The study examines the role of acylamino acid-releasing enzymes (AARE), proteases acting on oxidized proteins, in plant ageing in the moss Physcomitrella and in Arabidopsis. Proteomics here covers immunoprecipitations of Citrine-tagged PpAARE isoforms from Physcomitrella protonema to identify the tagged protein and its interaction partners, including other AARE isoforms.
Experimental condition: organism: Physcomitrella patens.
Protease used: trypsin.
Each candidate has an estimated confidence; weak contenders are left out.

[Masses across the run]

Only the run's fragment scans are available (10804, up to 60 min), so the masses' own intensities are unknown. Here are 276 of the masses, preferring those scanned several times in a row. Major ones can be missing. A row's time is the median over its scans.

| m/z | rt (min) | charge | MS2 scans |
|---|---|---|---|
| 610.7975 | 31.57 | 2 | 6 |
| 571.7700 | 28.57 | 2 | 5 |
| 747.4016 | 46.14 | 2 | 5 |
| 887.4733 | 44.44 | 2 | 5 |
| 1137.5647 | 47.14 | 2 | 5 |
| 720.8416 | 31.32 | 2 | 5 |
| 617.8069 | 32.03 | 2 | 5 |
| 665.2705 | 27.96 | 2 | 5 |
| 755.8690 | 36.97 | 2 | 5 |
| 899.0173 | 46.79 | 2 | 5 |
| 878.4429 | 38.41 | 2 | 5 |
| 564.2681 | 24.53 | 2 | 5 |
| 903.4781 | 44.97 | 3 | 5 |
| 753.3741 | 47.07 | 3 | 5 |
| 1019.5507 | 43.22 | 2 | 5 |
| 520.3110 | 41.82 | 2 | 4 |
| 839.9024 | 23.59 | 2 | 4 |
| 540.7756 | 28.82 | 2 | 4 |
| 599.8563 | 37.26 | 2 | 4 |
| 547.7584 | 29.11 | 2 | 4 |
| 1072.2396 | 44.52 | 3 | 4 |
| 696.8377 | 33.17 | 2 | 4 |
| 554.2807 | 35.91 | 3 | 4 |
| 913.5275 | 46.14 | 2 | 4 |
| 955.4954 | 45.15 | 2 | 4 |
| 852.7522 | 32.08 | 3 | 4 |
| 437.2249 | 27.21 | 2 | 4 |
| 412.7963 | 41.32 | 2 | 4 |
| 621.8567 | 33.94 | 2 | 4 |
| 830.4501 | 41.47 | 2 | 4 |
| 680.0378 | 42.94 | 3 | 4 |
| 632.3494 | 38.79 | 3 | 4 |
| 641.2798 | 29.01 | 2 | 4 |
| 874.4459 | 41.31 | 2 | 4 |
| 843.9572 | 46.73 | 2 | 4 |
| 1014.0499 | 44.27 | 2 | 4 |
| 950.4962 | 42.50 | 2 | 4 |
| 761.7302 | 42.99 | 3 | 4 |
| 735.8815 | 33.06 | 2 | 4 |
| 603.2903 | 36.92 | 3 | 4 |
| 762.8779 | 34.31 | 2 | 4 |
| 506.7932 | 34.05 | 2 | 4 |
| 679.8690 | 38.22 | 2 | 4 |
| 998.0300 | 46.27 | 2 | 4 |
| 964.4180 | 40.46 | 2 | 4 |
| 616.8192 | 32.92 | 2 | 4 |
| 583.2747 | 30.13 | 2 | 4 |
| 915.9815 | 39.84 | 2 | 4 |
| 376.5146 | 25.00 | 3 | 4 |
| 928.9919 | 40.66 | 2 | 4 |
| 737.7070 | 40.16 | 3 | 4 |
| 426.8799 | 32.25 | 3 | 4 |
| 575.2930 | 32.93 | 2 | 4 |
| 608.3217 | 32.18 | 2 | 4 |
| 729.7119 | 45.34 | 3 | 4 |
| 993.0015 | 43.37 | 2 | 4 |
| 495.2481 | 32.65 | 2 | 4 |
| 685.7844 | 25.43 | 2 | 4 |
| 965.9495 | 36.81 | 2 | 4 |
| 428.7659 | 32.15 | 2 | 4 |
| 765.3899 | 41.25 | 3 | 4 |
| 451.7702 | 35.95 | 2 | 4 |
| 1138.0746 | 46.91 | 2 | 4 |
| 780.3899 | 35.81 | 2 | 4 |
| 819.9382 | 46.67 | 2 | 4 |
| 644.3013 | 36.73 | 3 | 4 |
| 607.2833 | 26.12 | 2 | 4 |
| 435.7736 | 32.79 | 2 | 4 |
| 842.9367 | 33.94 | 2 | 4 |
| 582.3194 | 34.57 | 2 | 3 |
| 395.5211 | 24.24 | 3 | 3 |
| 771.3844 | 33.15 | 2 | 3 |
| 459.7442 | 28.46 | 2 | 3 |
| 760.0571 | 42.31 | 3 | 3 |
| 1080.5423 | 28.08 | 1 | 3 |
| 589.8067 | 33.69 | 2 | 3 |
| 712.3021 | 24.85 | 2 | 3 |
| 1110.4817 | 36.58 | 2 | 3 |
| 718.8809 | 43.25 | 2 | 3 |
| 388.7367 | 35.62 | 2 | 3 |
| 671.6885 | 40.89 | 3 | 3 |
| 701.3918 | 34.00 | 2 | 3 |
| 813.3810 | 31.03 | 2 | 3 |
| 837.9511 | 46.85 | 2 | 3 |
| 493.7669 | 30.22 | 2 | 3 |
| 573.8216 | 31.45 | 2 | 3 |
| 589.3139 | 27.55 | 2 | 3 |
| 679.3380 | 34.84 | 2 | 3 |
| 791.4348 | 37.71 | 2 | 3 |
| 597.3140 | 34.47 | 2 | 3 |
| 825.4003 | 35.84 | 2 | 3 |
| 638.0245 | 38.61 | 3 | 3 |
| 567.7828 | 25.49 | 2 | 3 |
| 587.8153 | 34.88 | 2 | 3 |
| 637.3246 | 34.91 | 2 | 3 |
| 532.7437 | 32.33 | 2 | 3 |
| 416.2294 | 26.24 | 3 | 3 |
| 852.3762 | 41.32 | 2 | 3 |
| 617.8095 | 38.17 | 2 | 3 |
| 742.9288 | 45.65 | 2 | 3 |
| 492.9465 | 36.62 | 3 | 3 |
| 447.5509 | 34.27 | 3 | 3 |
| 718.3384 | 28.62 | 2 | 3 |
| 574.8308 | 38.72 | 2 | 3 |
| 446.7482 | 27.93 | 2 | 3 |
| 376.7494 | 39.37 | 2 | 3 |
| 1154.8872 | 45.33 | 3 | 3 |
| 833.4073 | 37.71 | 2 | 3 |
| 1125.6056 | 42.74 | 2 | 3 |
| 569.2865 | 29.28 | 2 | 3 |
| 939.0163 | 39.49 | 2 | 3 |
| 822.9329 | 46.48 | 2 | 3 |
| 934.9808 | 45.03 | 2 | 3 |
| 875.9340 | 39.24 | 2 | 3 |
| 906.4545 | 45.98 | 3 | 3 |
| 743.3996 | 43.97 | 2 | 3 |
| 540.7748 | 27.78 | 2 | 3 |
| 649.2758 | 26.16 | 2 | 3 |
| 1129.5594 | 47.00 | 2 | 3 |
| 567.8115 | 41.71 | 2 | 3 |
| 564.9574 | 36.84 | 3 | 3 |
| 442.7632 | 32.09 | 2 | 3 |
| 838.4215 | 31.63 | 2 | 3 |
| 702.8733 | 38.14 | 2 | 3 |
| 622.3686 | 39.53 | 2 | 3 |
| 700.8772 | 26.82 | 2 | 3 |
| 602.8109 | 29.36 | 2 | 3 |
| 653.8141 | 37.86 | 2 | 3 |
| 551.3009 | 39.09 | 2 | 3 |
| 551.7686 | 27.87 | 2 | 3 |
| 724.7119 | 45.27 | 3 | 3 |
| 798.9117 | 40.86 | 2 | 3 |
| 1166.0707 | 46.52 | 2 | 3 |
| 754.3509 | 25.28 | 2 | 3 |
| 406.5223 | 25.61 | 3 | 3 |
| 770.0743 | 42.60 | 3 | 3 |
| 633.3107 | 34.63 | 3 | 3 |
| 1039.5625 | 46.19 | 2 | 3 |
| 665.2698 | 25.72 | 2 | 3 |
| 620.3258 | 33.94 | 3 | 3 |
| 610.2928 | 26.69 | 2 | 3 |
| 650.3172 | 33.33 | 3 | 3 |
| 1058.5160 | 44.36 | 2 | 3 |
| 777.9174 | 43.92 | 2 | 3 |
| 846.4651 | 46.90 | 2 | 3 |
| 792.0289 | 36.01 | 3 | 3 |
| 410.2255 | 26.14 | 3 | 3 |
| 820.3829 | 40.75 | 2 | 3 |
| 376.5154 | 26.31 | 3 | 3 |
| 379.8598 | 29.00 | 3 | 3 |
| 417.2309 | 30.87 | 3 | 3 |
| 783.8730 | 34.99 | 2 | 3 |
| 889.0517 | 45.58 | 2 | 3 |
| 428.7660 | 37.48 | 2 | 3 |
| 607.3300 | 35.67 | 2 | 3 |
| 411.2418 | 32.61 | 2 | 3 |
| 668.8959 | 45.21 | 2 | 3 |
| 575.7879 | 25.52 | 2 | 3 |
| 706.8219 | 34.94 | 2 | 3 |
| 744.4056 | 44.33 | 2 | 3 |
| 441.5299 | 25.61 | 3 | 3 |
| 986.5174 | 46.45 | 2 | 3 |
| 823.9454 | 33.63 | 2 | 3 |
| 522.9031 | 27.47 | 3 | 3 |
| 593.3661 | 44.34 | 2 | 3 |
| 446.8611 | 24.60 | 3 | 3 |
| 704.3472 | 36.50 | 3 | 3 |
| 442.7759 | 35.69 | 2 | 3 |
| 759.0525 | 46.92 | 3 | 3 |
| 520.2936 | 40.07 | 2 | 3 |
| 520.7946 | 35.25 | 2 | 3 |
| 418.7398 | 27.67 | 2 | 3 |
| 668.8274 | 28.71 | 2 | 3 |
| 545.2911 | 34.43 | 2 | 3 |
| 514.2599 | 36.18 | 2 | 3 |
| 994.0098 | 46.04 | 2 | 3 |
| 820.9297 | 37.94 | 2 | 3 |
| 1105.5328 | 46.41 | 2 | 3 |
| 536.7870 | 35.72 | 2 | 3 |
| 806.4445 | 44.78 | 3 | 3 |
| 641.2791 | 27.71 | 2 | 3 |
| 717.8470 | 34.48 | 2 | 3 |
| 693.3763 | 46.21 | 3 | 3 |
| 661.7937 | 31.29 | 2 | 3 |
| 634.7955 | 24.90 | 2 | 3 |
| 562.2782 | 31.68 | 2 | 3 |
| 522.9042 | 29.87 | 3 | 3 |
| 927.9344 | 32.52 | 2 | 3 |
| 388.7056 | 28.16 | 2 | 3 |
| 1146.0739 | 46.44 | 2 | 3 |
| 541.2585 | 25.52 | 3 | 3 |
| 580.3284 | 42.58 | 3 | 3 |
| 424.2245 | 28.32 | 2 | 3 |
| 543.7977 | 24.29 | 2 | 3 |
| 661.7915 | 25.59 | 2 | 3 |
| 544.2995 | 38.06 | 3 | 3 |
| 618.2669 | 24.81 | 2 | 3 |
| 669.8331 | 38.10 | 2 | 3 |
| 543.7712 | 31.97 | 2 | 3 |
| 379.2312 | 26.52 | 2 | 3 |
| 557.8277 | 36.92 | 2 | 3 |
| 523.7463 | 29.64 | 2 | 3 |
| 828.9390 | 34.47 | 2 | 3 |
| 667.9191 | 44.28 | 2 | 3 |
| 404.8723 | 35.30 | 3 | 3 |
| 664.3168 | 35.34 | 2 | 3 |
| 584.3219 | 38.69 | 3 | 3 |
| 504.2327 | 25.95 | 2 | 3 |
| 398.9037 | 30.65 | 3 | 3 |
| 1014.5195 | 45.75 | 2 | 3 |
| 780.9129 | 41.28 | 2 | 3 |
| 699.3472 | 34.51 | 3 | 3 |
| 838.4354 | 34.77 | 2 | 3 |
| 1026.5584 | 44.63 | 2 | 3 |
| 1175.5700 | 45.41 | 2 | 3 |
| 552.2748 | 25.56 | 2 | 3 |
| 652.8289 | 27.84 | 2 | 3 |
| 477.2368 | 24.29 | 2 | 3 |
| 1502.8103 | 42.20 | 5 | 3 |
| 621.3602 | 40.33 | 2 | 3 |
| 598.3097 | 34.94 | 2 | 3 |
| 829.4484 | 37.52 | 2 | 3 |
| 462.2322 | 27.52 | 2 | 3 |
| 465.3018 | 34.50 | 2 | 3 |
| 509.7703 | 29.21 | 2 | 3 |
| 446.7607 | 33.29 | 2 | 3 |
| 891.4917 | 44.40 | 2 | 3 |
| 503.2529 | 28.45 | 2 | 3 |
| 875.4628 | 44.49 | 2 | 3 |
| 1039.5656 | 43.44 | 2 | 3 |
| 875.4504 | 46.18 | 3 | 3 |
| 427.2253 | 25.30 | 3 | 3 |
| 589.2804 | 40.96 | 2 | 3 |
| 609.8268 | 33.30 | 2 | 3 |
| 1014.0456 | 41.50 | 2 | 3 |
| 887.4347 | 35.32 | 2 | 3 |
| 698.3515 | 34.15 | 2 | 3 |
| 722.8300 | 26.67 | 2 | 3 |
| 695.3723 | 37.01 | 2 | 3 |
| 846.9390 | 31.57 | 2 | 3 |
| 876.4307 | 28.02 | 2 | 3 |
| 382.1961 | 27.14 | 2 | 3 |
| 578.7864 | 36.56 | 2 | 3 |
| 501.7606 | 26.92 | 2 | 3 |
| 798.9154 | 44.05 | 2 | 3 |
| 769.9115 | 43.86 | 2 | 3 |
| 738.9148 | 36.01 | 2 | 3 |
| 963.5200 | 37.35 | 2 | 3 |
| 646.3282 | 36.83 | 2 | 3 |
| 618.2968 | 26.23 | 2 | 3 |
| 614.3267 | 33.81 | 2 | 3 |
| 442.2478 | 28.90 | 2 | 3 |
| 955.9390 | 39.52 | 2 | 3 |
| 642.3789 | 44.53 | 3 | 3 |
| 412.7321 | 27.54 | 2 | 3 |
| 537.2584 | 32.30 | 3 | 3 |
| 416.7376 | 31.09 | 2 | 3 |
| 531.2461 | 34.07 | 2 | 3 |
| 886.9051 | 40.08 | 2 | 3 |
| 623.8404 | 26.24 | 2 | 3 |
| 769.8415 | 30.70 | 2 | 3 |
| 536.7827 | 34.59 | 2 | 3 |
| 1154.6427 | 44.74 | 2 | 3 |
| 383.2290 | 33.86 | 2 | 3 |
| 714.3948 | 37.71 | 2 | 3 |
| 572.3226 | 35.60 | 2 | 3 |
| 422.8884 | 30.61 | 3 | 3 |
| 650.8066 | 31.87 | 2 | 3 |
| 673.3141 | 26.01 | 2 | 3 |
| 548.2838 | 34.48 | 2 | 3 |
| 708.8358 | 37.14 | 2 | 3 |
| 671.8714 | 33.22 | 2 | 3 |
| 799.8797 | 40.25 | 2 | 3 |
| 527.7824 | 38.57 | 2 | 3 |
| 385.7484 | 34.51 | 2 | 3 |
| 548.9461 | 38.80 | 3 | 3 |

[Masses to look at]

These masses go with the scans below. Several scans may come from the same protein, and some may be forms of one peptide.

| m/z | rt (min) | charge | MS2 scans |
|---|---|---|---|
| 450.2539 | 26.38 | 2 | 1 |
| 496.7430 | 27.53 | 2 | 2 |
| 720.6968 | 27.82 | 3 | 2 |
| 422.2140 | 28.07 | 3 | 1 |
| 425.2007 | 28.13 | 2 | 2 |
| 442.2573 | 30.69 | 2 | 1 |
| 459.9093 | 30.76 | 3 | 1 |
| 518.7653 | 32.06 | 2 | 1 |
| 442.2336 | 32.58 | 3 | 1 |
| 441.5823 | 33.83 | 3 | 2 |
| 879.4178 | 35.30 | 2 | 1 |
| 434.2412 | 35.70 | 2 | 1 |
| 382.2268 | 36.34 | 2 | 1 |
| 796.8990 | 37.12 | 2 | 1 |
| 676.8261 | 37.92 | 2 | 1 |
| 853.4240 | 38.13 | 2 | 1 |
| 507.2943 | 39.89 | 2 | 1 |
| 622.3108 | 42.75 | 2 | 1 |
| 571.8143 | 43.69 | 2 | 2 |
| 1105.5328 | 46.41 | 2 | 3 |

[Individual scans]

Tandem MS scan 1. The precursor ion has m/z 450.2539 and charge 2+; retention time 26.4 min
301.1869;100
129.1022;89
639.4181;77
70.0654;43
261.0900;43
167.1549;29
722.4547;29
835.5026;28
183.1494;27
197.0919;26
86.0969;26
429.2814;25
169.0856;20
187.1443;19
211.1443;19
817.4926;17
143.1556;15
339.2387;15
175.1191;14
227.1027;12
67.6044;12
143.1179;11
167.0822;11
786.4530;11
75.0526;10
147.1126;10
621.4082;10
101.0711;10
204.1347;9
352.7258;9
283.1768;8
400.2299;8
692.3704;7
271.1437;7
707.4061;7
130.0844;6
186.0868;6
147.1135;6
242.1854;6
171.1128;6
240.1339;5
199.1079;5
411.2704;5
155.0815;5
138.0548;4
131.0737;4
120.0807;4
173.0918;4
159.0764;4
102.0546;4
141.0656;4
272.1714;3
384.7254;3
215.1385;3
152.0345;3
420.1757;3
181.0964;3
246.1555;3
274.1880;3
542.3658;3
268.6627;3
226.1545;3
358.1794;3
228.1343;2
Ion assignments: 147.11 (y1 +K) | 204.13 (y2 +G) | 301.19 (y3 +P) | 429.28 (y4 +K) | 542.37 (y5 +I) | 639.42 (y6 +P) | 786.45 (y7 +M(+15.99)) | 261.09 (b2 +(+42.01)-AM(+15.99)) | 129.10 (y1-18) | 130.08 (y1-17) | 283.18 (y3-18) | 411.27 (y4-18) | 722.45 (y7-64) | 197.09 (b2-64) | 339.24 (int(PIK)) | 358.18 (int(M(+15.99)PI)) | 70.07 (P immonium) | 86.10 (L/I immonium)
Possible sequences:
1) (+42.01)-AM(+15.99)PIKPGK (99%)
From: Small ribosomal subunit protein uS10 domain-containing protein (LOC112291002, A0A2K1JGQ5, Physcomitrium patens)

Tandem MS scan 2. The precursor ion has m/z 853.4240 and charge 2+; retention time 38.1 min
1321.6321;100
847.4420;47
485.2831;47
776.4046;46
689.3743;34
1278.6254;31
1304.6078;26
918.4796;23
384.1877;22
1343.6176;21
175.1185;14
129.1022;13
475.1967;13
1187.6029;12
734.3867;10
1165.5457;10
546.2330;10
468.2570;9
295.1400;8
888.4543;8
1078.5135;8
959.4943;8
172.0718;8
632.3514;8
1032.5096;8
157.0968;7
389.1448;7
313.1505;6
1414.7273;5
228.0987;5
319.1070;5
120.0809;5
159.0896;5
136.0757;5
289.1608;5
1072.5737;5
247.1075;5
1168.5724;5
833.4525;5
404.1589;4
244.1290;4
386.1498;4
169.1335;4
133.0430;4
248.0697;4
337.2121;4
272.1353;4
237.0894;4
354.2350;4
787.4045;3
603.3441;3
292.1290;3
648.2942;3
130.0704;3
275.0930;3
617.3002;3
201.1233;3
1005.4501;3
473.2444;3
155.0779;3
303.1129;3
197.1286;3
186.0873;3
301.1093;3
Ion assignments: 175.12 (y1 +R) | 473.24 (y5) | 617.30 (y7 +GS) | 787.40 (y9 +VA) | 888.45 (y10 +T) | 959.49 (y11 +A) | 1072.57 (y12 +L) | 1187.60 (y13 +D) | 1414.73 (y15 +NI) | 292.13 (b2 +QY) | 389.14 (b3-17) | 136.08 (Y immonium)
Possible sequences:
1) QYNIDLATVAGSGPSGR (90%)
From: Dihydrolipoamide acetyltransferase component of pyruvate dehydrogenase complex (LOC112290852, A0A2K1JML4, Physcomitrium patens)

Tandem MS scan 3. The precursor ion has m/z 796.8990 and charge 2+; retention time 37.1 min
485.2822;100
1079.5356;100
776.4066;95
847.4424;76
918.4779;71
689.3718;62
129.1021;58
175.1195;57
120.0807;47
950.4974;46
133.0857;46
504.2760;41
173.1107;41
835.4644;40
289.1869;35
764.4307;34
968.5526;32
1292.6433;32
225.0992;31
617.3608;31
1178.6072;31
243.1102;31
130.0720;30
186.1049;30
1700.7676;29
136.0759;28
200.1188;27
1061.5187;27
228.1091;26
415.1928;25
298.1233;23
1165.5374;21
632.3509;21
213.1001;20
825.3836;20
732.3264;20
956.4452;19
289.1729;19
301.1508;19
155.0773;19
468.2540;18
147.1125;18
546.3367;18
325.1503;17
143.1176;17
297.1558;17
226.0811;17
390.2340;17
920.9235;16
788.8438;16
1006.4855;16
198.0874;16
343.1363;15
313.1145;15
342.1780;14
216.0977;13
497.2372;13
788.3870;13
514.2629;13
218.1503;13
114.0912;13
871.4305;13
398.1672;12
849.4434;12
Ion assignments: 147.11 (y1 +K) | 218.15 (y2 +A) | 289.19 (y3 +A) | 390.23 (y4 +T) | 504.28 (y5 +N) | 617.36 (y6 +I) | 764.43 (y7 +F) | 835.46 (y8 +A) | 950.50 (y9 +D) | 1079.54 (y10 +E) | 1178.61 (y11 +V) | 1292.64 (y12 +N) | 301.15 (b3 +TAQ) | 415.19 (b4 +N) | 514.26 (b5 +V) | 129.10 (y1-18) | 1061.52 (y10-18) | 398.17 (b4-17) | 497.24 (b5-17) | 788.39 (precursor-17^2) | 342.18 (int(QNV)) | 120.08 (F immonium)
Possible sequences:
1) TAQNVEDAFINTAAK (99%)
From: Uncharacterized protein (LOC112276876, A9TAX5, Physcomitrium patens)

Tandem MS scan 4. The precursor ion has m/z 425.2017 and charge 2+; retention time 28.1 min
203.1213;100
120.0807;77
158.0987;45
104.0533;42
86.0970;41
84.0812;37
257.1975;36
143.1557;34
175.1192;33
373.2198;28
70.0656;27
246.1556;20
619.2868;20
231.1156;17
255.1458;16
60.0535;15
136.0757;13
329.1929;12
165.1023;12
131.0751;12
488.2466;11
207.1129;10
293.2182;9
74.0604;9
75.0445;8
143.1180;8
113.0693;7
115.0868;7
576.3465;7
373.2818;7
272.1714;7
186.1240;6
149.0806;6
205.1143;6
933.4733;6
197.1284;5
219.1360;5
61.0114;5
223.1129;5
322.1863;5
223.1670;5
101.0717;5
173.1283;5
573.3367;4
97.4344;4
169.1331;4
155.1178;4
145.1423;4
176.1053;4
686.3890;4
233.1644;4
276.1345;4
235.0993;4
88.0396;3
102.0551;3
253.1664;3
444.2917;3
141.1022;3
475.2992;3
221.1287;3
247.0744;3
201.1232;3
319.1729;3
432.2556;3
Ion assignments: 175.12 (y1 +R) | 272.17 (y2 +P) | 373.22 (y3 +T) | 488.25 (y4 +D) | 619.29 (y5 +M) | 231.12 (b2 +MV) | 255.15 (y2-17) | 203.12 (a2) | 70.07 (P immonium) | 74.06 (T immonium) | 88.04 (D immonium) | 104.05 (M immonium)
Possible sequences:
1) MVMDTPR (99%)
From: RED-like N-terminal domain-containing protein (LOC112272697, A0A2K1IX88, Physcomitrium patens)

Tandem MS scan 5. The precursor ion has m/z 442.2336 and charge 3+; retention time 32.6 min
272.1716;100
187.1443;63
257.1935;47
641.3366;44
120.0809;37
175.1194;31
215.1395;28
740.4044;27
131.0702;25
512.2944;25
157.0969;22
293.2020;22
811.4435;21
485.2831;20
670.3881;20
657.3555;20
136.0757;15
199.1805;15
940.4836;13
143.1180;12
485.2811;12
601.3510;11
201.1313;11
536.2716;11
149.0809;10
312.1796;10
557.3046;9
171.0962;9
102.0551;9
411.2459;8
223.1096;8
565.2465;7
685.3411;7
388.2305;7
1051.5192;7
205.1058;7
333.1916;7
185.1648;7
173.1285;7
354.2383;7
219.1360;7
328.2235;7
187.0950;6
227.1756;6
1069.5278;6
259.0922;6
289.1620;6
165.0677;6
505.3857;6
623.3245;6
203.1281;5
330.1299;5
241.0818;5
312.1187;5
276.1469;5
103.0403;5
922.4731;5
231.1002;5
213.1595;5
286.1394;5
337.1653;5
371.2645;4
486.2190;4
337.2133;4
Ion assignments: 175.12 (y1 +R) | 312.18 (y2 +H) | 411.25 (y3 +V) | 512.29 (y4 +T) | 641.34 (y5 +E) | 740.40 (y6 +V) | 811.44 (y7 +A) | 940.48 (y8 +E) | 1069.53 (y9 +E) | 157.10 (b2 +VG) | 623.32 (y5-18) | 922.47 (y8-18) | 1051.52 (y9-18) | 286.14 (int(GVE)) | 312.12 (int(EEA-18)) | 330.13 (int(EEA)) | 102.06 (E immonium)
Possible sequences:
1) VGVEEAVETVHR (99%)
From: a variant or close relative of Small ribosomal subunit protein uS10 domain-containing protein (LOC112291002, A0A2K1JGQ5, Physcomitrium patens)

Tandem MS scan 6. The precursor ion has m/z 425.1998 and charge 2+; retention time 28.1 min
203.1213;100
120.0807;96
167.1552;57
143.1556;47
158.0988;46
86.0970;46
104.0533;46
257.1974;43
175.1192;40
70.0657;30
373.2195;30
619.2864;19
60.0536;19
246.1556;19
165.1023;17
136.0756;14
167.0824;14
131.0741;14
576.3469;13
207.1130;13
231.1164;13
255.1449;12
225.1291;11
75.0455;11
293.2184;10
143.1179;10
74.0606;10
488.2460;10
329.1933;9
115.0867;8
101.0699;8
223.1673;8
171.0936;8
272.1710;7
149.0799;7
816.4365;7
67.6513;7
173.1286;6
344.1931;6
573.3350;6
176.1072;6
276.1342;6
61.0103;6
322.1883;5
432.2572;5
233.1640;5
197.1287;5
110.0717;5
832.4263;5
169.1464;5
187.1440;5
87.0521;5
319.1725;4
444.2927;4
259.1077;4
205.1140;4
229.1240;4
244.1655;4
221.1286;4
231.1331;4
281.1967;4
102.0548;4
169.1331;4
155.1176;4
Same precursor as scan 4 and at about the same time. Shared peaks include that scan's b2, y1, y2, y3, y4 and y5.
Ion assignments: 175.12 (y1 +R) | 272.17 (y2 +P) | 373.22 (y3 +T) | 488.25 (y4 +D) | 619.29 (y5 +M) | 231.12 (b2 +MV) | 255.14 (y2-17) | 203.12 (a2) | 70.07 (P immonium) | 74.06 (T immonium) | 104.05 (M immonium)
Possible sequences:
1) MVMDTPR (99%)
From: RED-like N-terminal domain-containing protein (LOC112272697, A0A2K1IX88, Physcomitrium patens)

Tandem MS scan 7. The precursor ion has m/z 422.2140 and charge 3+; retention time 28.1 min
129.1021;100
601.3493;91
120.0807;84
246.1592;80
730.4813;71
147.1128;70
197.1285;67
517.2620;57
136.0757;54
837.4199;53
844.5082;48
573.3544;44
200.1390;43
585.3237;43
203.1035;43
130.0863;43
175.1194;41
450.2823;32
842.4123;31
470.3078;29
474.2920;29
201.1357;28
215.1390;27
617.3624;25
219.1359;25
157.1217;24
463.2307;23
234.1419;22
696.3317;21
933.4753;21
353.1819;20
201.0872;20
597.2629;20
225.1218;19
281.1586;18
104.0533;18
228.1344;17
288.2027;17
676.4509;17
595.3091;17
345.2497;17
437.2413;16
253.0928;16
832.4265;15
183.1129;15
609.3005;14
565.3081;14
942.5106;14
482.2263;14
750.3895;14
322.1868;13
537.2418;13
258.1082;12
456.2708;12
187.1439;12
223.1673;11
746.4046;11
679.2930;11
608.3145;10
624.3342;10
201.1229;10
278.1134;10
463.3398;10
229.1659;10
Ion assignments: 147.11 (y1 +K) | 450.28 (y3 +FR) | 565.31 (y4 +D) | 750.39 (y6 +NA) | 837.42 (y7 +S) | 201.09 (b2 +AE) | 129.10 (y1-18) | 130.09 (y1-17) | 933.48 (y8-17) | 120.08 (F immonium)
Possible sequences:
1) AENLSNADFRK (99%)
From: RED-like N-terminal domain-containing protein (LOC112272697, A0A2K1IX88, Physcomitrium patens)

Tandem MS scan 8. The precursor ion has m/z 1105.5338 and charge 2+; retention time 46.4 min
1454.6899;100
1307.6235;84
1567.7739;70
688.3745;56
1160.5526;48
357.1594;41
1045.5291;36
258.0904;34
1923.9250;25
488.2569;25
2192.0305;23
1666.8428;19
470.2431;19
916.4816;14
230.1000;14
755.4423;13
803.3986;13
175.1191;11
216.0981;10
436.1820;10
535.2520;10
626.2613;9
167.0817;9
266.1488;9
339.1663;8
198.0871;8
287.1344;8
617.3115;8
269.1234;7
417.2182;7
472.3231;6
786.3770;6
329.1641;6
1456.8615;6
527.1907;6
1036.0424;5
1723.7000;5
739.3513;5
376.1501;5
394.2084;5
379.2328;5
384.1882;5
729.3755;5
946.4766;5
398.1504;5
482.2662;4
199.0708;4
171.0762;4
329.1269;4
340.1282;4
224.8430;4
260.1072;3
Ion assignments: 175.12 (y1 +R) | 417.22 (y3 +NQ) | 488.26 (y4 +A) | 688.37 (y6 +SI) | 803.40 (y7 +D) | 916.48 (y8 +L) | 1045.53 (y9 +E) | 1160.55 (y10 +D) | 1307.62 (y11 +F) | 1454.69 (y12 +F) | 1567.77 (y13 +L) | 1666.84 (y14 +V) | 1923.93 (y16 +PC(+57.02)) | 216.10 (b2 +QS) | 287.13 (b3 +A) | 384.19 (b4 +P) | 470.24 (y4-18) | 786.38 (y7-17) | 198.09 (b2-18) | 199.07 (b2-17) | 269.12 (b3-18) | 527.19 (b5-17) | 626.26 (b6-17) | 739.35 (b7-17) | 258.09 (int(PC(+57.02))) | 260.11 (int(C(+57.02)V)) | 329.13 (int(APC(+57.02))) | 357.16 (int(PC(+57.02)V)) | 617.31 (int(PC(+57.02)VLF))
Possible sequences:
1) QSAPC(+57.02)VLFFDELDSIANQR (99%)
From: Cell division cycle protein 48 (LOC112279895, A0A7I4DGZ7, Physcomitrium patens)

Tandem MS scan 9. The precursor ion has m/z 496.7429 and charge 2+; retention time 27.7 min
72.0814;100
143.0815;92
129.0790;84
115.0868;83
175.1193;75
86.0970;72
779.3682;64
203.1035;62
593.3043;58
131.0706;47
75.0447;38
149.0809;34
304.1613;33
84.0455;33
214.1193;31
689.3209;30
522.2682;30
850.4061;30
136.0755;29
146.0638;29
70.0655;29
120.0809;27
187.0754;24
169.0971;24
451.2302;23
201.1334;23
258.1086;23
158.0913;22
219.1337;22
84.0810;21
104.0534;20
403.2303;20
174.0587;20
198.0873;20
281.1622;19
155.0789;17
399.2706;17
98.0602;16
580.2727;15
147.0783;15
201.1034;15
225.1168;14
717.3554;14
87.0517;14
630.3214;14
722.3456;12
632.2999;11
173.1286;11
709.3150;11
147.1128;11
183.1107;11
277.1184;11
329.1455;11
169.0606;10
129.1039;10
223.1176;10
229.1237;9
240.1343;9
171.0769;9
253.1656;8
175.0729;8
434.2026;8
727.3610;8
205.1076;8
Ion assignments: 175.12 (y1 +R) | 304.16 (y2 +E) | 451.23 (y3 +F) | 522.27 (y4 +A) | 593.30 (y5 +A) | 722.35 (y6 +E) | 779.37 (y7 +G) | 850.41 (y8 +A) | 143.08 (b2 +AA) | 214.12 (b3 +A) | 689.32 (b8) | 158.09 (y1-17) | 434.20 (y3-17) | 115.09 (a2) | 258.11 (int(AGE)) | 329.15 (int(AAGE)) | 84.05 (E-18 immonium) | 120.08 (F immonium)
Possible sequences:
1) AAAGEAAFER (99%)
From: Coatomer subunit epsilon (LOC112293943, A9TB18, Physcomitrium patens)

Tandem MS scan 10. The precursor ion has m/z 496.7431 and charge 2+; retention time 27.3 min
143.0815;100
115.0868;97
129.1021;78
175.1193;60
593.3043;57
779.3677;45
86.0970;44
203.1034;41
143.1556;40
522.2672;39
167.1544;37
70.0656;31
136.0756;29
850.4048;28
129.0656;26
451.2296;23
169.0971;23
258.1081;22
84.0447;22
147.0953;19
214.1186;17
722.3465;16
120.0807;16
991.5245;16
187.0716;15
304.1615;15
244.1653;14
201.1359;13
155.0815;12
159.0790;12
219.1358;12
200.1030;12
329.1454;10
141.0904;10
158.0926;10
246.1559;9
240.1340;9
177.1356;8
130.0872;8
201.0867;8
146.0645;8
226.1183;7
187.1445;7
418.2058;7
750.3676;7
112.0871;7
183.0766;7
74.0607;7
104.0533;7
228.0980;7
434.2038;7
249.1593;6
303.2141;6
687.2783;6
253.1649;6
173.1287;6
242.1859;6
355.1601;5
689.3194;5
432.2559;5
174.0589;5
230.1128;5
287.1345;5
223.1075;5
The same precursor as scan 9 and at about the same time. Shared peaks include scan 9's y1, y2, y3, y4, y5, y6, y7 and y8.
Ion assignments: 175.12 (y1 +R) | 304.16 (y2 +E) | 451.23 (y3 +F) | 522.27 (y4 +A) | 593.30 (y5 +A) | 722.35 (y6 +E) | 779.37 (y7 +G) | 850.40 (y8 +A) | 143.08 (b2 +AA) | 214.12 (b3 +A) | 689.32 (b8) | 158.09 (y1-17) | 287.13 (y2-17) | 434.20 (y3-17) | 115.09 (a2) | 129.07 (int(AG)) | 183.08 (int(EA-18)) | 187.07 (int(GE)) | 200.10 (int(AAG)) | 201.09 (int(EA)) | 258.11 (int(AGE)) | 329.15 (int(AAGE)) | 84.04 (E-18 immonium) | 112.09 (R-17 immonium) | 120.08 (F immonium)
Possible sequences:
1) AAAGEAAFER (99%)
From: Coatomer subunit epsilon (LOC112293943, A9TB18, Physcomitrium patens)

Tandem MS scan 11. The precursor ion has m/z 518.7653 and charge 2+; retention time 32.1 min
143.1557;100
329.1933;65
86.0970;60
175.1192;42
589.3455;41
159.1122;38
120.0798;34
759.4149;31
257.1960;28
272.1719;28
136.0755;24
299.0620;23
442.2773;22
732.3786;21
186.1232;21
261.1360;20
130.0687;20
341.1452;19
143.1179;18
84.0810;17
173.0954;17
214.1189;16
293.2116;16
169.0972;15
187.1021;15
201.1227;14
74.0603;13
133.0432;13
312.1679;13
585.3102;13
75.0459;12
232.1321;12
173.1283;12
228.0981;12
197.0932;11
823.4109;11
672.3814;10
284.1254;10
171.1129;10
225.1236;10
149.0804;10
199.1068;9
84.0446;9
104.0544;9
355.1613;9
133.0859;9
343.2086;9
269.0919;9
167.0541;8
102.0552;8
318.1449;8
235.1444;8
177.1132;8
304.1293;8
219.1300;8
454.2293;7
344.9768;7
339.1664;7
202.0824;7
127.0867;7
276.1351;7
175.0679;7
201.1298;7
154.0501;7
Ion assignments: 175.12 (y1 +R) | 329.19 (y3 +PG) | 442.28 (y4 +L) | 589.35 (y5 +F) | 823.41 (y7 +SM(+15.99)) | 214.12 (b2 +VN) | 312.17 (y3-17) | 672.38 (y6-64) | 759.41 (y7-64) | 197.09 (b2-17) | 284.13 (b3-17) | 186.12 (a2) | 86.10 (L/I immonium) | 104.05 (M immonium) | 120.08 (F immonium)
Possible sequences:
1) VNSM(+15.99)FLPGR (99%)
From: RED-like N-terminal domain-containing protein (LOC112272697, A0A2K1IX88, Physcomitrium patens)

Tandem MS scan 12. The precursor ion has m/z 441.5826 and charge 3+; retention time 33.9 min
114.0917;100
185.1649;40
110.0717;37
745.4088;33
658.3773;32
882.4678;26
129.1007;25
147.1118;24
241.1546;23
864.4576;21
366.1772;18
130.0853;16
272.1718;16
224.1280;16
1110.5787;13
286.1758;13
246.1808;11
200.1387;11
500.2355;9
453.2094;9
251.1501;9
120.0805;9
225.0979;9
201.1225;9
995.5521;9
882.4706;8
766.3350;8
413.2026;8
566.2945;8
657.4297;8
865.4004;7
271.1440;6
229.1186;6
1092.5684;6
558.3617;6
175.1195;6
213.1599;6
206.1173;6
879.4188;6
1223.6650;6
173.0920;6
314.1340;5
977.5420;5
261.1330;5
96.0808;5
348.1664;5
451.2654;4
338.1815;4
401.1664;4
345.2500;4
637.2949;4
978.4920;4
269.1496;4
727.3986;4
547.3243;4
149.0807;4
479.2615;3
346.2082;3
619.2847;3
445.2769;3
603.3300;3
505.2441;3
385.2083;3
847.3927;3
Ion assignments: 147.11 (y1 +K) | 246.18 (y2 +V) | 345.25 (y3 +V) | 658.38 (y6 +PSE) | 745.41 (y7 +S) | 882.47 (y8 +H) | 995.55 (y9 +L) | 1110.58 (y10 +D) | 1223.67 (y11 +I) | 213.16 (b2 +VI) | 978.49 (b9) | 129.10 (y1-18) | 130.09 (y1-17) | 727.40 (y7-18) | 864.46 (y8-18) | 977.54 (y9-18) | 1092.57 (y10-18) | 603.33 (y11-18^2) | 185.16 (a2) | 201.12 (int(ID-28)) | 225.10 (int(HS)) | 229.12 (int(ID)) | 251.15 (int(LH)) | 314.13 (int(PSE)) | 338.18 (int(LHS)) | 366.18 (int(DLH)) | 401.17 (int(SPSE)) | 413.20 (int(PSEV)) | 453.21 (int(DLHS)) | 479.26 (int(IDLH)) | 110.07 (H immonium)
Possible sequences:
1) VIDLHSPSEVVK (99%)
From: Small ribosomal subunit protein uS10 domain-containing protein (LOC112291002, A0A2K1JGQ5, Physcomitrium patens)

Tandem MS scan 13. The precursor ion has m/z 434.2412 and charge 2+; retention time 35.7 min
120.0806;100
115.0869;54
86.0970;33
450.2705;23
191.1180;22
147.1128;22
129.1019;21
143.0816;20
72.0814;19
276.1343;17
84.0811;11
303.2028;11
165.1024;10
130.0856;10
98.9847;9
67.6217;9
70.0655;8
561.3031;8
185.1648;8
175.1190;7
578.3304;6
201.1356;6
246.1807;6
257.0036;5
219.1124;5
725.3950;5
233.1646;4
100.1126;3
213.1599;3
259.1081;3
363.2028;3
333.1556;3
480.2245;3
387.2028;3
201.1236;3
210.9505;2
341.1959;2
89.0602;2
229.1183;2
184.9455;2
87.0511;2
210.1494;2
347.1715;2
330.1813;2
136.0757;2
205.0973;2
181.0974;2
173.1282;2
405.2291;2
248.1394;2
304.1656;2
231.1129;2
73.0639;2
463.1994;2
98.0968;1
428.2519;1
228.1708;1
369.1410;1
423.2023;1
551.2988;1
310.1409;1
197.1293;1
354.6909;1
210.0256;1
Ion assignments: 147.11 (y1 +K) | 246.18 (y2 +V) | 303.20 (y3 +G) | 450.27 (y4 +F) | 578.33 (y5 +Q) | 725.40 (y6 +F) | 363.20 (y6^2) | 143.08 (b2 +AA) | 129.10 (y1-18) | 130.09 (y1-17) | 228.17 (y2-18) | 561.30 (y5-17) | 354.69 (y6-17^2) | 115.09 (a2) | 191.12 (int(AF-28)) | 205.10 (int(FG)) | 219.11 (int(AF)) | 248.14 (int(FQ-28)) | 276.13 (int(FQ)) | 304.17 (int(FGV)) | 333.16 (int(QFG)) | 347.17 (int(AFQ)) | 423.20 (int(FQF)) | 480.22 (int(FQFG)) | 72.08 (V immonium) | 84.08 (K-17 immonium) | 120.08 (F immonium)
Possible sequences:
1) AAFQFGVK (99%)
From: RED-like N-terminal domain-containing protein (LOC112272697, A0A2K1IX88, Physcomitrium patens)

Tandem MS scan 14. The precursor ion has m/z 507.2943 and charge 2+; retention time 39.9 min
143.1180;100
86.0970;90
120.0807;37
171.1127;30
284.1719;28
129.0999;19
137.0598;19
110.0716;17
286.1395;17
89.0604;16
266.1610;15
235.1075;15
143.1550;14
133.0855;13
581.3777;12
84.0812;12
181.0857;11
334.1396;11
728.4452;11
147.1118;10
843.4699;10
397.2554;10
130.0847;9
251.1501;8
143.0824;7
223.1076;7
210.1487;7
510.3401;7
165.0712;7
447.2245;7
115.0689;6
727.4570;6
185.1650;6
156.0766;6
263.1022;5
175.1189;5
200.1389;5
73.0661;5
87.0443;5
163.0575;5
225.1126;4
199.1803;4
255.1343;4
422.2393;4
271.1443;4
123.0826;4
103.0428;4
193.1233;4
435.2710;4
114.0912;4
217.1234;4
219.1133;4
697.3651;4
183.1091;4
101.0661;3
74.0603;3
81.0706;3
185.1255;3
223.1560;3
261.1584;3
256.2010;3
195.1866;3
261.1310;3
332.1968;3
Ion assignments: 147.11 (y1 +K) | 284.17 (y2 +H) | 397.26 (y3 +L) | 510.34 (y4 +L) | 581.38 (y5 +A) | 728.45 (y6 +F) | 843.47 (y7 +D) | 422.24 (y7^2) | 171.11 (b2 +GL) | 286.14 (b3 +D) | 130.08 (y1-17) | 266.16 (y2-18) | 143.12 (a2) | 219.11 (int(FA)) | 223.16 (int(LH-28)) | 235.11 (int(DF-28)) | 251.15 (int(LH)) | 263.10 (int(DF)) | 332.20 (int(FAL)) | 334.14 (int(DFA)) | 435.27 (int(ALLH)) | 447.22 (int(LDFA)) | 84.08 (K-17 immonium) | 86.10 (L/I immonium) | 110.07 (H immonium) | 120.08 (F immonium)
Possible sequences:
1) GLDFALLHK (99%)
From: RED-like N-terminal domain-containing protein (LOC112272697, A0A2K1IX88, Physcomitrium patens)

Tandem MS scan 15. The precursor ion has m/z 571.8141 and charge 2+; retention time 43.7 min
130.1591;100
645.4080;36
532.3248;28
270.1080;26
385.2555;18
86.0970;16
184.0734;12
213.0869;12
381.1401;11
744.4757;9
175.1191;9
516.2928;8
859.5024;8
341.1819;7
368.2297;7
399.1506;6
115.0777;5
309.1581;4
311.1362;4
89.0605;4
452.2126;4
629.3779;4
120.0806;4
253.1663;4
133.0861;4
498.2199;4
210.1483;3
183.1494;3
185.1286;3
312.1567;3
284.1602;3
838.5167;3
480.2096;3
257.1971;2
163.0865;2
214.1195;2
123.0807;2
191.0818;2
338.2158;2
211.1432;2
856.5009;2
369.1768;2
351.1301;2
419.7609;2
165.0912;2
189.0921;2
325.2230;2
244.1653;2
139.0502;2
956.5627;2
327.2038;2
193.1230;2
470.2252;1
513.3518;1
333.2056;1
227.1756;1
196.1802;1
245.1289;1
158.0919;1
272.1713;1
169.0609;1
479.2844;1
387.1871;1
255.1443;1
Ion assignments: 175.12 (y1 +R) | 385.26 (y3 +PL) | 532.32 (y4 +F) | 645.41 (y5 +L) | 744.48 (y6 +V) | 859.50 (y7 +D) | 956.56 (y8 +P) | 399.15 (b4) | 498.22 (b5 +V) | 158.09 (y1-17) | 368.23 (y3-17) | 169.06 (b2-18) | 381.14 (b4-18) | 480.21 (b5-18) | 470.23 (a5) | 270.11 (int(GPD)) | 312.16 (int(PDV)) | 369.18 (int(GPDV)) | 86.10 (L/I immonium) | 120.08 (F immonium)
Possible sequences:
1) (+42.01)-SGPDVLFPLR (99%)
From: Coatomer subunit epsilon (LOC112293943, A9TB18, Physcomitrium patens)

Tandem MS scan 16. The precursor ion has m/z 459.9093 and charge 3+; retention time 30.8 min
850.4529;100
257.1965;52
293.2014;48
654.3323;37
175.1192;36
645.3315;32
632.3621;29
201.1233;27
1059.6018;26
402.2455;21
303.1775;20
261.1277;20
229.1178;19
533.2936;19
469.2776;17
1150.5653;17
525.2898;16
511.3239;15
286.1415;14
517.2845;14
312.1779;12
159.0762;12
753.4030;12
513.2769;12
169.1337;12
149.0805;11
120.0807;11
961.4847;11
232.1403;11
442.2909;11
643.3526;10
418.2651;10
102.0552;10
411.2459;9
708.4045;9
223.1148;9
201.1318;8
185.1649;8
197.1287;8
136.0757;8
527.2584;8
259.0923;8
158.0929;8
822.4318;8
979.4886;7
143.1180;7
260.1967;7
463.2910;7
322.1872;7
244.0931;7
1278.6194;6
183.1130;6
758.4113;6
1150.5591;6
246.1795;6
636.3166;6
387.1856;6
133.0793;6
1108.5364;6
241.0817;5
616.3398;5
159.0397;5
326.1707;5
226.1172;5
Ion assignments: 175.12 (y1 +R) | 312.18 (y2 +H) | 411.25 (y3 +V) | 525.29 (y4 +N) | 654.33 (y5 +E) | 753.40 (y6 +V) | 850.45 (y7 +P) | 979.49 (y8 +E) | 1108.54 (y9 +E) | 158.09 (y1-17) | 636.32 (y5-18) | 961.48 (y8-18) | 143.12 (a2) | 286.14 (int(GVE)) | 326.17 (int(EPV)) | 102.06 (E immonium)
Possible sequences:
1) IGVEEPVENVHR (99%)
From: Small ribosomal subunit protein uS10 domain-containing protein (LOC112291002, A0A2K1JGQ5, Physcomitrium patens)

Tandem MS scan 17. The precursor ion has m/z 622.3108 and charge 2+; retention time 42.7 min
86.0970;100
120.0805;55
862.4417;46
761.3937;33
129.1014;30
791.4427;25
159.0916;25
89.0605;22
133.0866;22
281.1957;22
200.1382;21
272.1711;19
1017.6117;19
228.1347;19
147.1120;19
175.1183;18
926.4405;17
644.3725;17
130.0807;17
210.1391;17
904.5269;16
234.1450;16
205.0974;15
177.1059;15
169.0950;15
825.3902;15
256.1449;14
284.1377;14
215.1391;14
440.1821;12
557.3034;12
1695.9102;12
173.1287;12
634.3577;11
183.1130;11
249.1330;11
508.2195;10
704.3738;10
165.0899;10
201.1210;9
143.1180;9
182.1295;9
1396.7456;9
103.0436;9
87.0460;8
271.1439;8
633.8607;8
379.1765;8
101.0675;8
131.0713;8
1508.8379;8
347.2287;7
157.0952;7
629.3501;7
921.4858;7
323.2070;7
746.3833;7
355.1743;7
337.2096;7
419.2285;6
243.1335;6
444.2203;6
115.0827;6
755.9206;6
Ion assignments: 175.12 (y1 +R) | 379.18 (y3 +GM(+15.99)) | 508.22 (y4 +E) | 825.39 (y7 +GFL) | 926.44 (y8 +T) | 205.10 (b2 +FG) | 419.23 (b4 +IT) | 444.22 (y4-64) | 557.30 (y5-64) | 704.37 (y6-64) | 761.39 (y7-64) | 862.44 (y8-64) | 86.10 (L/I immonium) | 120.08 (F immonium)
Possible sequences:
1) FGITGFLEGM(+15.99)R (99%)
From: ARM repeat superfamily protein (LOC112289628, A0A7I4AFQ4, Physcomitrium patens)

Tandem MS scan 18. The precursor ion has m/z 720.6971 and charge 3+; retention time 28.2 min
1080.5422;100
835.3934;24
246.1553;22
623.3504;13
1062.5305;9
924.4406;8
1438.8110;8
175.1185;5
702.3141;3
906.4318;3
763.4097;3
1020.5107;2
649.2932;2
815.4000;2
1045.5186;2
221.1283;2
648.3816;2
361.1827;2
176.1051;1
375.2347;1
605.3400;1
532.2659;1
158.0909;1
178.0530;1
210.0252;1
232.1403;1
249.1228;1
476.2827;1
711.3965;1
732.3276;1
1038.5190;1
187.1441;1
Ion assignments: no ion series assigned
Possible sequences: no reliable match

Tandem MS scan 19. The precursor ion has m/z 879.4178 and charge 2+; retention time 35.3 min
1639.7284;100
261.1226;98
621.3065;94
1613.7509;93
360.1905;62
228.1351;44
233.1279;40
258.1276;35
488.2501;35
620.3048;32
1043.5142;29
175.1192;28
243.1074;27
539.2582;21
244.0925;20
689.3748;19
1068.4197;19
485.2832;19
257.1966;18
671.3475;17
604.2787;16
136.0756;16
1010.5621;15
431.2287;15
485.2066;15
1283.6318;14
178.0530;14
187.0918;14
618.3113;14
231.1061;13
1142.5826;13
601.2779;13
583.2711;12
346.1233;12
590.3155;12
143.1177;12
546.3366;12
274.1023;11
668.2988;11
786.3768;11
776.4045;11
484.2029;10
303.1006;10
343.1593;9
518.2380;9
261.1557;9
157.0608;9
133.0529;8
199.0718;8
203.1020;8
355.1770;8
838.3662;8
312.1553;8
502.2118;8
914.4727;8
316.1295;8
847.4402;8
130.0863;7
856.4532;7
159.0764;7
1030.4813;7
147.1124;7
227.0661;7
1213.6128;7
Ion assignments: 175.12 (y1 +R) | 671.35 (y5) | 786.38 (y6 +D) | 914.47 (y7 +K) | 1043.51 (y8 +E) | 1142.58 (y9 +V) | 1213.61 (y10 +A) | 228.14 (b3 +GLG) | 343.16 (b4 +D) | 143.12 (a2) | 136.08 (Y immonium)
Possible sequences:
1) GLGDSDAVEKDSFVYR (90%)
From: Coatomer subunit epsilon (LOC112293943, A9TB18, Physcomitrium patens)

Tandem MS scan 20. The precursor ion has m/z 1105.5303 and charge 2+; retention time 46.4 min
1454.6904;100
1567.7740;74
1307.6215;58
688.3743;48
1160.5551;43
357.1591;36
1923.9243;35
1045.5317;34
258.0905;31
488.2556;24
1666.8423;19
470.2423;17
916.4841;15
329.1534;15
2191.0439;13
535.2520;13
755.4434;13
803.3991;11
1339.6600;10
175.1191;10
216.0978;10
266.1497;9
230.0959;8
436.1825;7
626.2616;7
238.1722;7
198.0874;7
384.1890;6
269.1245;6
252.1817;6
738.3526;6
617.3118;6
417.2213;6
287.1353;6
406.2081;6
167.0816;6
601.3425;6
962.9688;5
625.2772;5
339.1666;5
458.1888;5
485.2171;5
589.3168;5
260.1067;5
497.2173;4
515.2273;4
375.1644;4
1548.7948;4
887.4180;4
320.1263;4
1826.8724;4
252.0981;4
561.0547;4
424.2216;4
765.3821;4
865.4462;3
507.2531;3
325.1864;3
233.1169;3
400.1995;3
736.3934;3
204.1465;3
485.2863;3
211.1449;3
Same precursor as scan 8 and at about the same time. Shared peaks include that scan's y8, y9, y10, y11, y12, y13, y14 and y16.
Ion assignments: 175.12 (y1 +R) | 417.22 (y3 +NQ) | 488.26 (y4 +A) | 601.34 (y5 +I) | 688.37 (y6 +S) | 803.40 (y7 +D) | 916.48 (y8 +L) | 1045.53 (y9 +E) | 1160.56 (y10 +D) | 1307.62 (y11 +F) | 1454.69 (y12 +F) | 1567.77 (y13 +L) | 1666.84 (y14 +V) | 1826.87 (y15 +C(+57.02)) | 1923.92 (y16 +P) | 216.10 (b2 +QS) | 287.14 (b3 +A) | 384.19 (b4 +P) | 198.09 (b2-18) | 269.12 (b3-18) | 625.28 (b6-18) | 626.26 (b6-17) | 230.10 (int(PC(+57.02)-28)) | 258.09 (int(PC(+57.02))) | 260.11 (int(C(+57.02)V)) | 357.16 (int(PC(+57.02)V)) | 470.24 (int(PC(+57.02)VL)) | 617.31 (int(PC(+57.02)VLF))
Possible sequences:
1) QSAPC(+57.02)VLFFDELDSIANQR (99%)
From: Cell division cycle protein 48 (LOC112279895, A0A7I4DGZ7, Physcomitrium patens)

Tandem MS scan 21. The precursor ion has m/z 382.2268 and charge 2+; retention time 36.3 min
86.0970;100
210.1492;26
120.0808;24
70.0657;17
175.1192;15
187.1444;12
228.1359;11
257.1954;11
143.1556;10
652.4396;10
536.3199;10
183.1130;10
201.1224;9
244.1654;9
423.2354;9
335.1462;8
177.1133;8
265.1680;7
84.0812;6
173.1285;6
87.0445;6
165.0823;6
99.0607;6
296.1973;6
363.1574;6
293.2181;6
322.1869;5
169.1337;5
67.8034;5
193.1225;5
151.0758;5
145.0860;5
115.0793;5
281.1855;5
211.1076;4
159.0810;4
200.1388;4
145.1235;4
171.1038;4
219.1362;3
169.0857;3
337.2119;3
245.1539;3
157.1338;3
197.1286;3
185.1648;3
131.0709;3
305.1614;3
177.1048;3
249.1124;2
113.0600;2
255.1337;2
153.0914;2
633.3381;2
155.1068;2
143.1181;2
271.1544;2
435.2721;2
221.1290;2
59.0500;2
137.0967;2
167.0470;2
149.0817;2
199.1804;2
Ion assignments: no ion series assigned
Possible sequences: no peptide assigned

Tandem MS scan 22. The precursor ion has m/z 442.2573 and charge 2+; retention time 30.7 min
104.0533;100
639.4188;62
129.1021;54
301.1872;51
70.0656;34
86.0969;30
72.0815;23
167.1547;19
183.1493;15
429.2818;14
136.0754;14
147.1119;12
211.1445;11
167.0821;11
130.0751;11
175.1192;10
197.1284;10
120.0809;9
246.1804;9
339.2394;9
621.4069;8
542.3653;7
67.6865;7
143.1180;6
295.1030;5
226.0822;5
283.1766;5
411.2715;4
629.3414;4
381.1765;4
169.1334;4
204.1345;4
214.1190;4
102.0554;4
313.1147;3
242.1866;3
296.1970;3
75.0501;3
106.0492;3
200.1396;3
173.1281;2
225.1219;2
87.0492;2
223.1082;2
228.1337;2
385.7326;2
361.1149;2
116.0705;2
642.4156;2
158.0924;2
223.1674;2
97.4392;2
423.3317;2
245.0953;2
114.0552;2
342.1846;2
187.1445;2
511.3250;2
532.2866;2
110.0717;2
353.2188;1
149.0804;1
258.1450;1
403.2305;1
Relative to scan 1, the neutral mass is about 15.99 Da lighter. Recurring here: that scan's y1, y2, y3, y4, y5 and y6. Moved by the same mass: scan 1's b2 to 245.10.
Ion assignments: 147.11 (y1 +K) | 204.13 (y2 +G) | 301.19 (y3 +P) | 429.28 (y4 +K) | 542.37 (y5 +I) | 639.42 (y6 +P) | 385.73 (y7^2 +M) | 114.06 (b1 +(+42.01)-A) | 245.10 (b2 +M) | 129.10 (y1-18) | 283.18 (y3-18) | 411.27 (y4-18) | 183.15 (int(PI-28)) | 211.14 (int(PI)) | 242.19 (int(IK)) | 339.24 (int(PIK)) | 342.18 (int(MPI)) | 70.07 (P immonium) | 86.10 (L/I immonium) | 104.05 (M immonium)
Possible sequences:
1) (+42.01)-AMPIKPGK (99%)
From: Small ribosomal subunit protein uS10 domain-containing protein (LOC112291002, A0A2K1JGQ5, Physcomitrium patens)

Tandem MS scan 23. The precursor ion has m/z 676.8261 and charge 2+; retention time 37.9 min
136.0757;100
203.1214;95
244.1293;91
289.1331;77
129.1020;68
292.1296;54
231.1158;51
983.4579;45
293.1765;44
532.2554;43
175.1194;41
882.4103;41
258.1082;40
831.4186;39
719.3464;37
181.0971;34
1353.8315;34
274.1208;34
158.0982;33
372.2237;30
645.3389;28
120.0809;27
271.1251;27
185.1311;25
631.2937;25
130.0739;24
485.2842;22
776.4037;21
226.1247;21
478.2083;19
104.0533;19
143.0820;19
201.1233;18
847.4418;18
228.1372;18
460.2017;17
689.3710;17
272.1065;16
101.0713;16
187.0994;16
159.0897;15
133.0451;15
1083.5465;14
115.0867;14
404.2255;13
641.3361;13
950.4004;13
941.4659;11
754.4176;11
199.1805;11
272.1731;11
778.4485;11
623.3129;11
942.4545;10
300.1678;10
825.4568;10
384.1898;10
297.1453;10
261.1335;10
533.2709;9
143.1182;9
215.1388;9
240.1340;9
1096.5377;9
Ion assignments: 244.13 (y2 +PQ) | 372.22 (y3 +K) | 532.26 (y4 +C(+57.02)) | 645.34 (y5 +I) | 831.42 (y6 +W) | 231.12 (b2 +MV) | 942.45 (y7-17) | 203.12 (a2) | 460.20 (int(WIC(+57.02))) | 478.21 (int(YQW)) | 101.07 (Q immonium) | 104.05 (M immonium) | 136.08 (Y immonium) | 159.09 (W immonium)
Possible sequences:
1) MVYQWIC(+57.02)KPQ (99%)
From: RED-like N-terminal domain-containing protein (LOC112272697, A0A2K1IX88, Physcomitrium patens)

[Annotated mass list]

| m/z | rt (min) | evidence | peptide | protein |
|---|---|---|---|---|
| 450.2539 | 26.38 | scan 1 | (+42.01)-AM(+15.99)PIKPGK | Small ribosomal subunit protein uS10 domain-containing protein (A0A2K1JGQ5) |
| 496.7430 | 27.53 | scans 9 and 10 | AAAGEAAFER | Coatomer subunit epsilon (A9TB18) |
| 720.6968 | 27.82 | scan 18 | unknown | - |
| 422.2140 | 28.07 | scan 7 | AENLSNADFRK | RED-like N-terminal domain-containing protein (A0A2K1IX88) |
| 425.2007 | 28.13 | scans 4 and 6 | MVMDTPR | RED-like N-terminal domain-containing protein (A0A2K1IX88) |
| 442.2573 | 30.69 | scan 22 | (+42.01)-AMPIKPGK | Small ribosomal subunit protein uS10 domain-containing protein (A0A2K1JGQ5) |
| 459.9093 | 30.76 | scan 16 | IGVEEPVENVHR | Small ribosomal subunit protein uS10 domain-containing protein (A0A2K1JGQ5) |
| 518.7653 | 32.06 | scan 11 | VNSM(+15.99)FLPGR | RED-like N-terminal domain-containing protein (A0A2K1IX88) |
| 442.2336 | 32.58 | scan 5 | VGVEEAVETVHR | a variant or close relative of Small ribosomal subunit protein uS10 domain-containing protein (A0A2K1JGQ5) |
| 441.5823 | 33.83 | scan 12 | VIDLHSPSEVVK | Small ribosomal subunit protein uS10 domain-containing protein (A0A2K1JGQ5) |
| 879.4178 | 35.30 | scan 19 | GLGDSDAVEKDSFVYR | Coatomer subunit epsilon (A9TB18) |
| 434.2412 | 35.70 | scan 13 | AAFQFGVK | RED-like N-terminal domain-containing protein (A0A2K1IX88) |
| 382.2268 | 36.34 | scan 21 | unknown | - |
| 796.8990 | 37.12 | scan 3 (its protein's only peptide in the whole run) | TAQNVEDAFINTAAK | Uncharacterized protein (A9TAX5) (rests on one peptide) |
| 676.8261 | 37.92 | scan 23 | MVYQWIC(+57.02)KPQ | RED-like N-terminal domain-containing protein (A0A2K1IX88) |
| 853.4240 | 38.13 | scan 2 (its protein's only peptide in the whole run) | QYNIDLATVAGSGPSGR | Dihydrolipoamide acetyltransferase component of pyruvate dehydrogenase complex (A0A2K1JML4) (rests on one peptide) |
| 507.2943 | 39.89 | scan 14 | GLDFALLHK | RED-like N-terminal domain-containing protein (A0A2K1IX88) |
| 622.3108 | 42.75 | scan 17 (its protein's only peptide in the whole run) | FGITGFLEGM(+15.99)R | ARM repeat superfamily protein (A0A7I4AFQ4) (rests on one peptide) |
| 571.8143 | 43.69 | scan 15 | (+42.01)-SGPDVLFPLR | Coatomer subunit epsilon (A9TB18) |
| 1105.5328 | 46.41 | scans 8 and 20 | QSAPC(+57.02)VLFFDELDSIANQR | Cell division cycle protein 48 (A0A7I4DGZ7) |

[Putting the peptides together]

- Scans 1, 5, 12, 16 and 22: 4 peptides of Small ribosomal subunit protein uS10 domain-containing protein (LOC112291002, A0A2K1JGQ5, Physcomitrium patens) or of its close relatives.
- Scans 4, 6, 7, 11, 13, 14 and 23: 6 peptides of RED-like N-terminal domain-containing protein (LOC112272697, A0A2K1IX88, Physcomitrium patens). These scans cover residues 39-56, 174-182, 217-226, 231-239 and 605-612 of its 670 residues.
- Scans 9, 10, 15 and 19: 3 peptides of Coatomer subunit epsilon (LOC112293943, A9TB18, Physcomitrium patens). These scans cover residues 2-11, 30-45 and 274-283 of its 289 residues.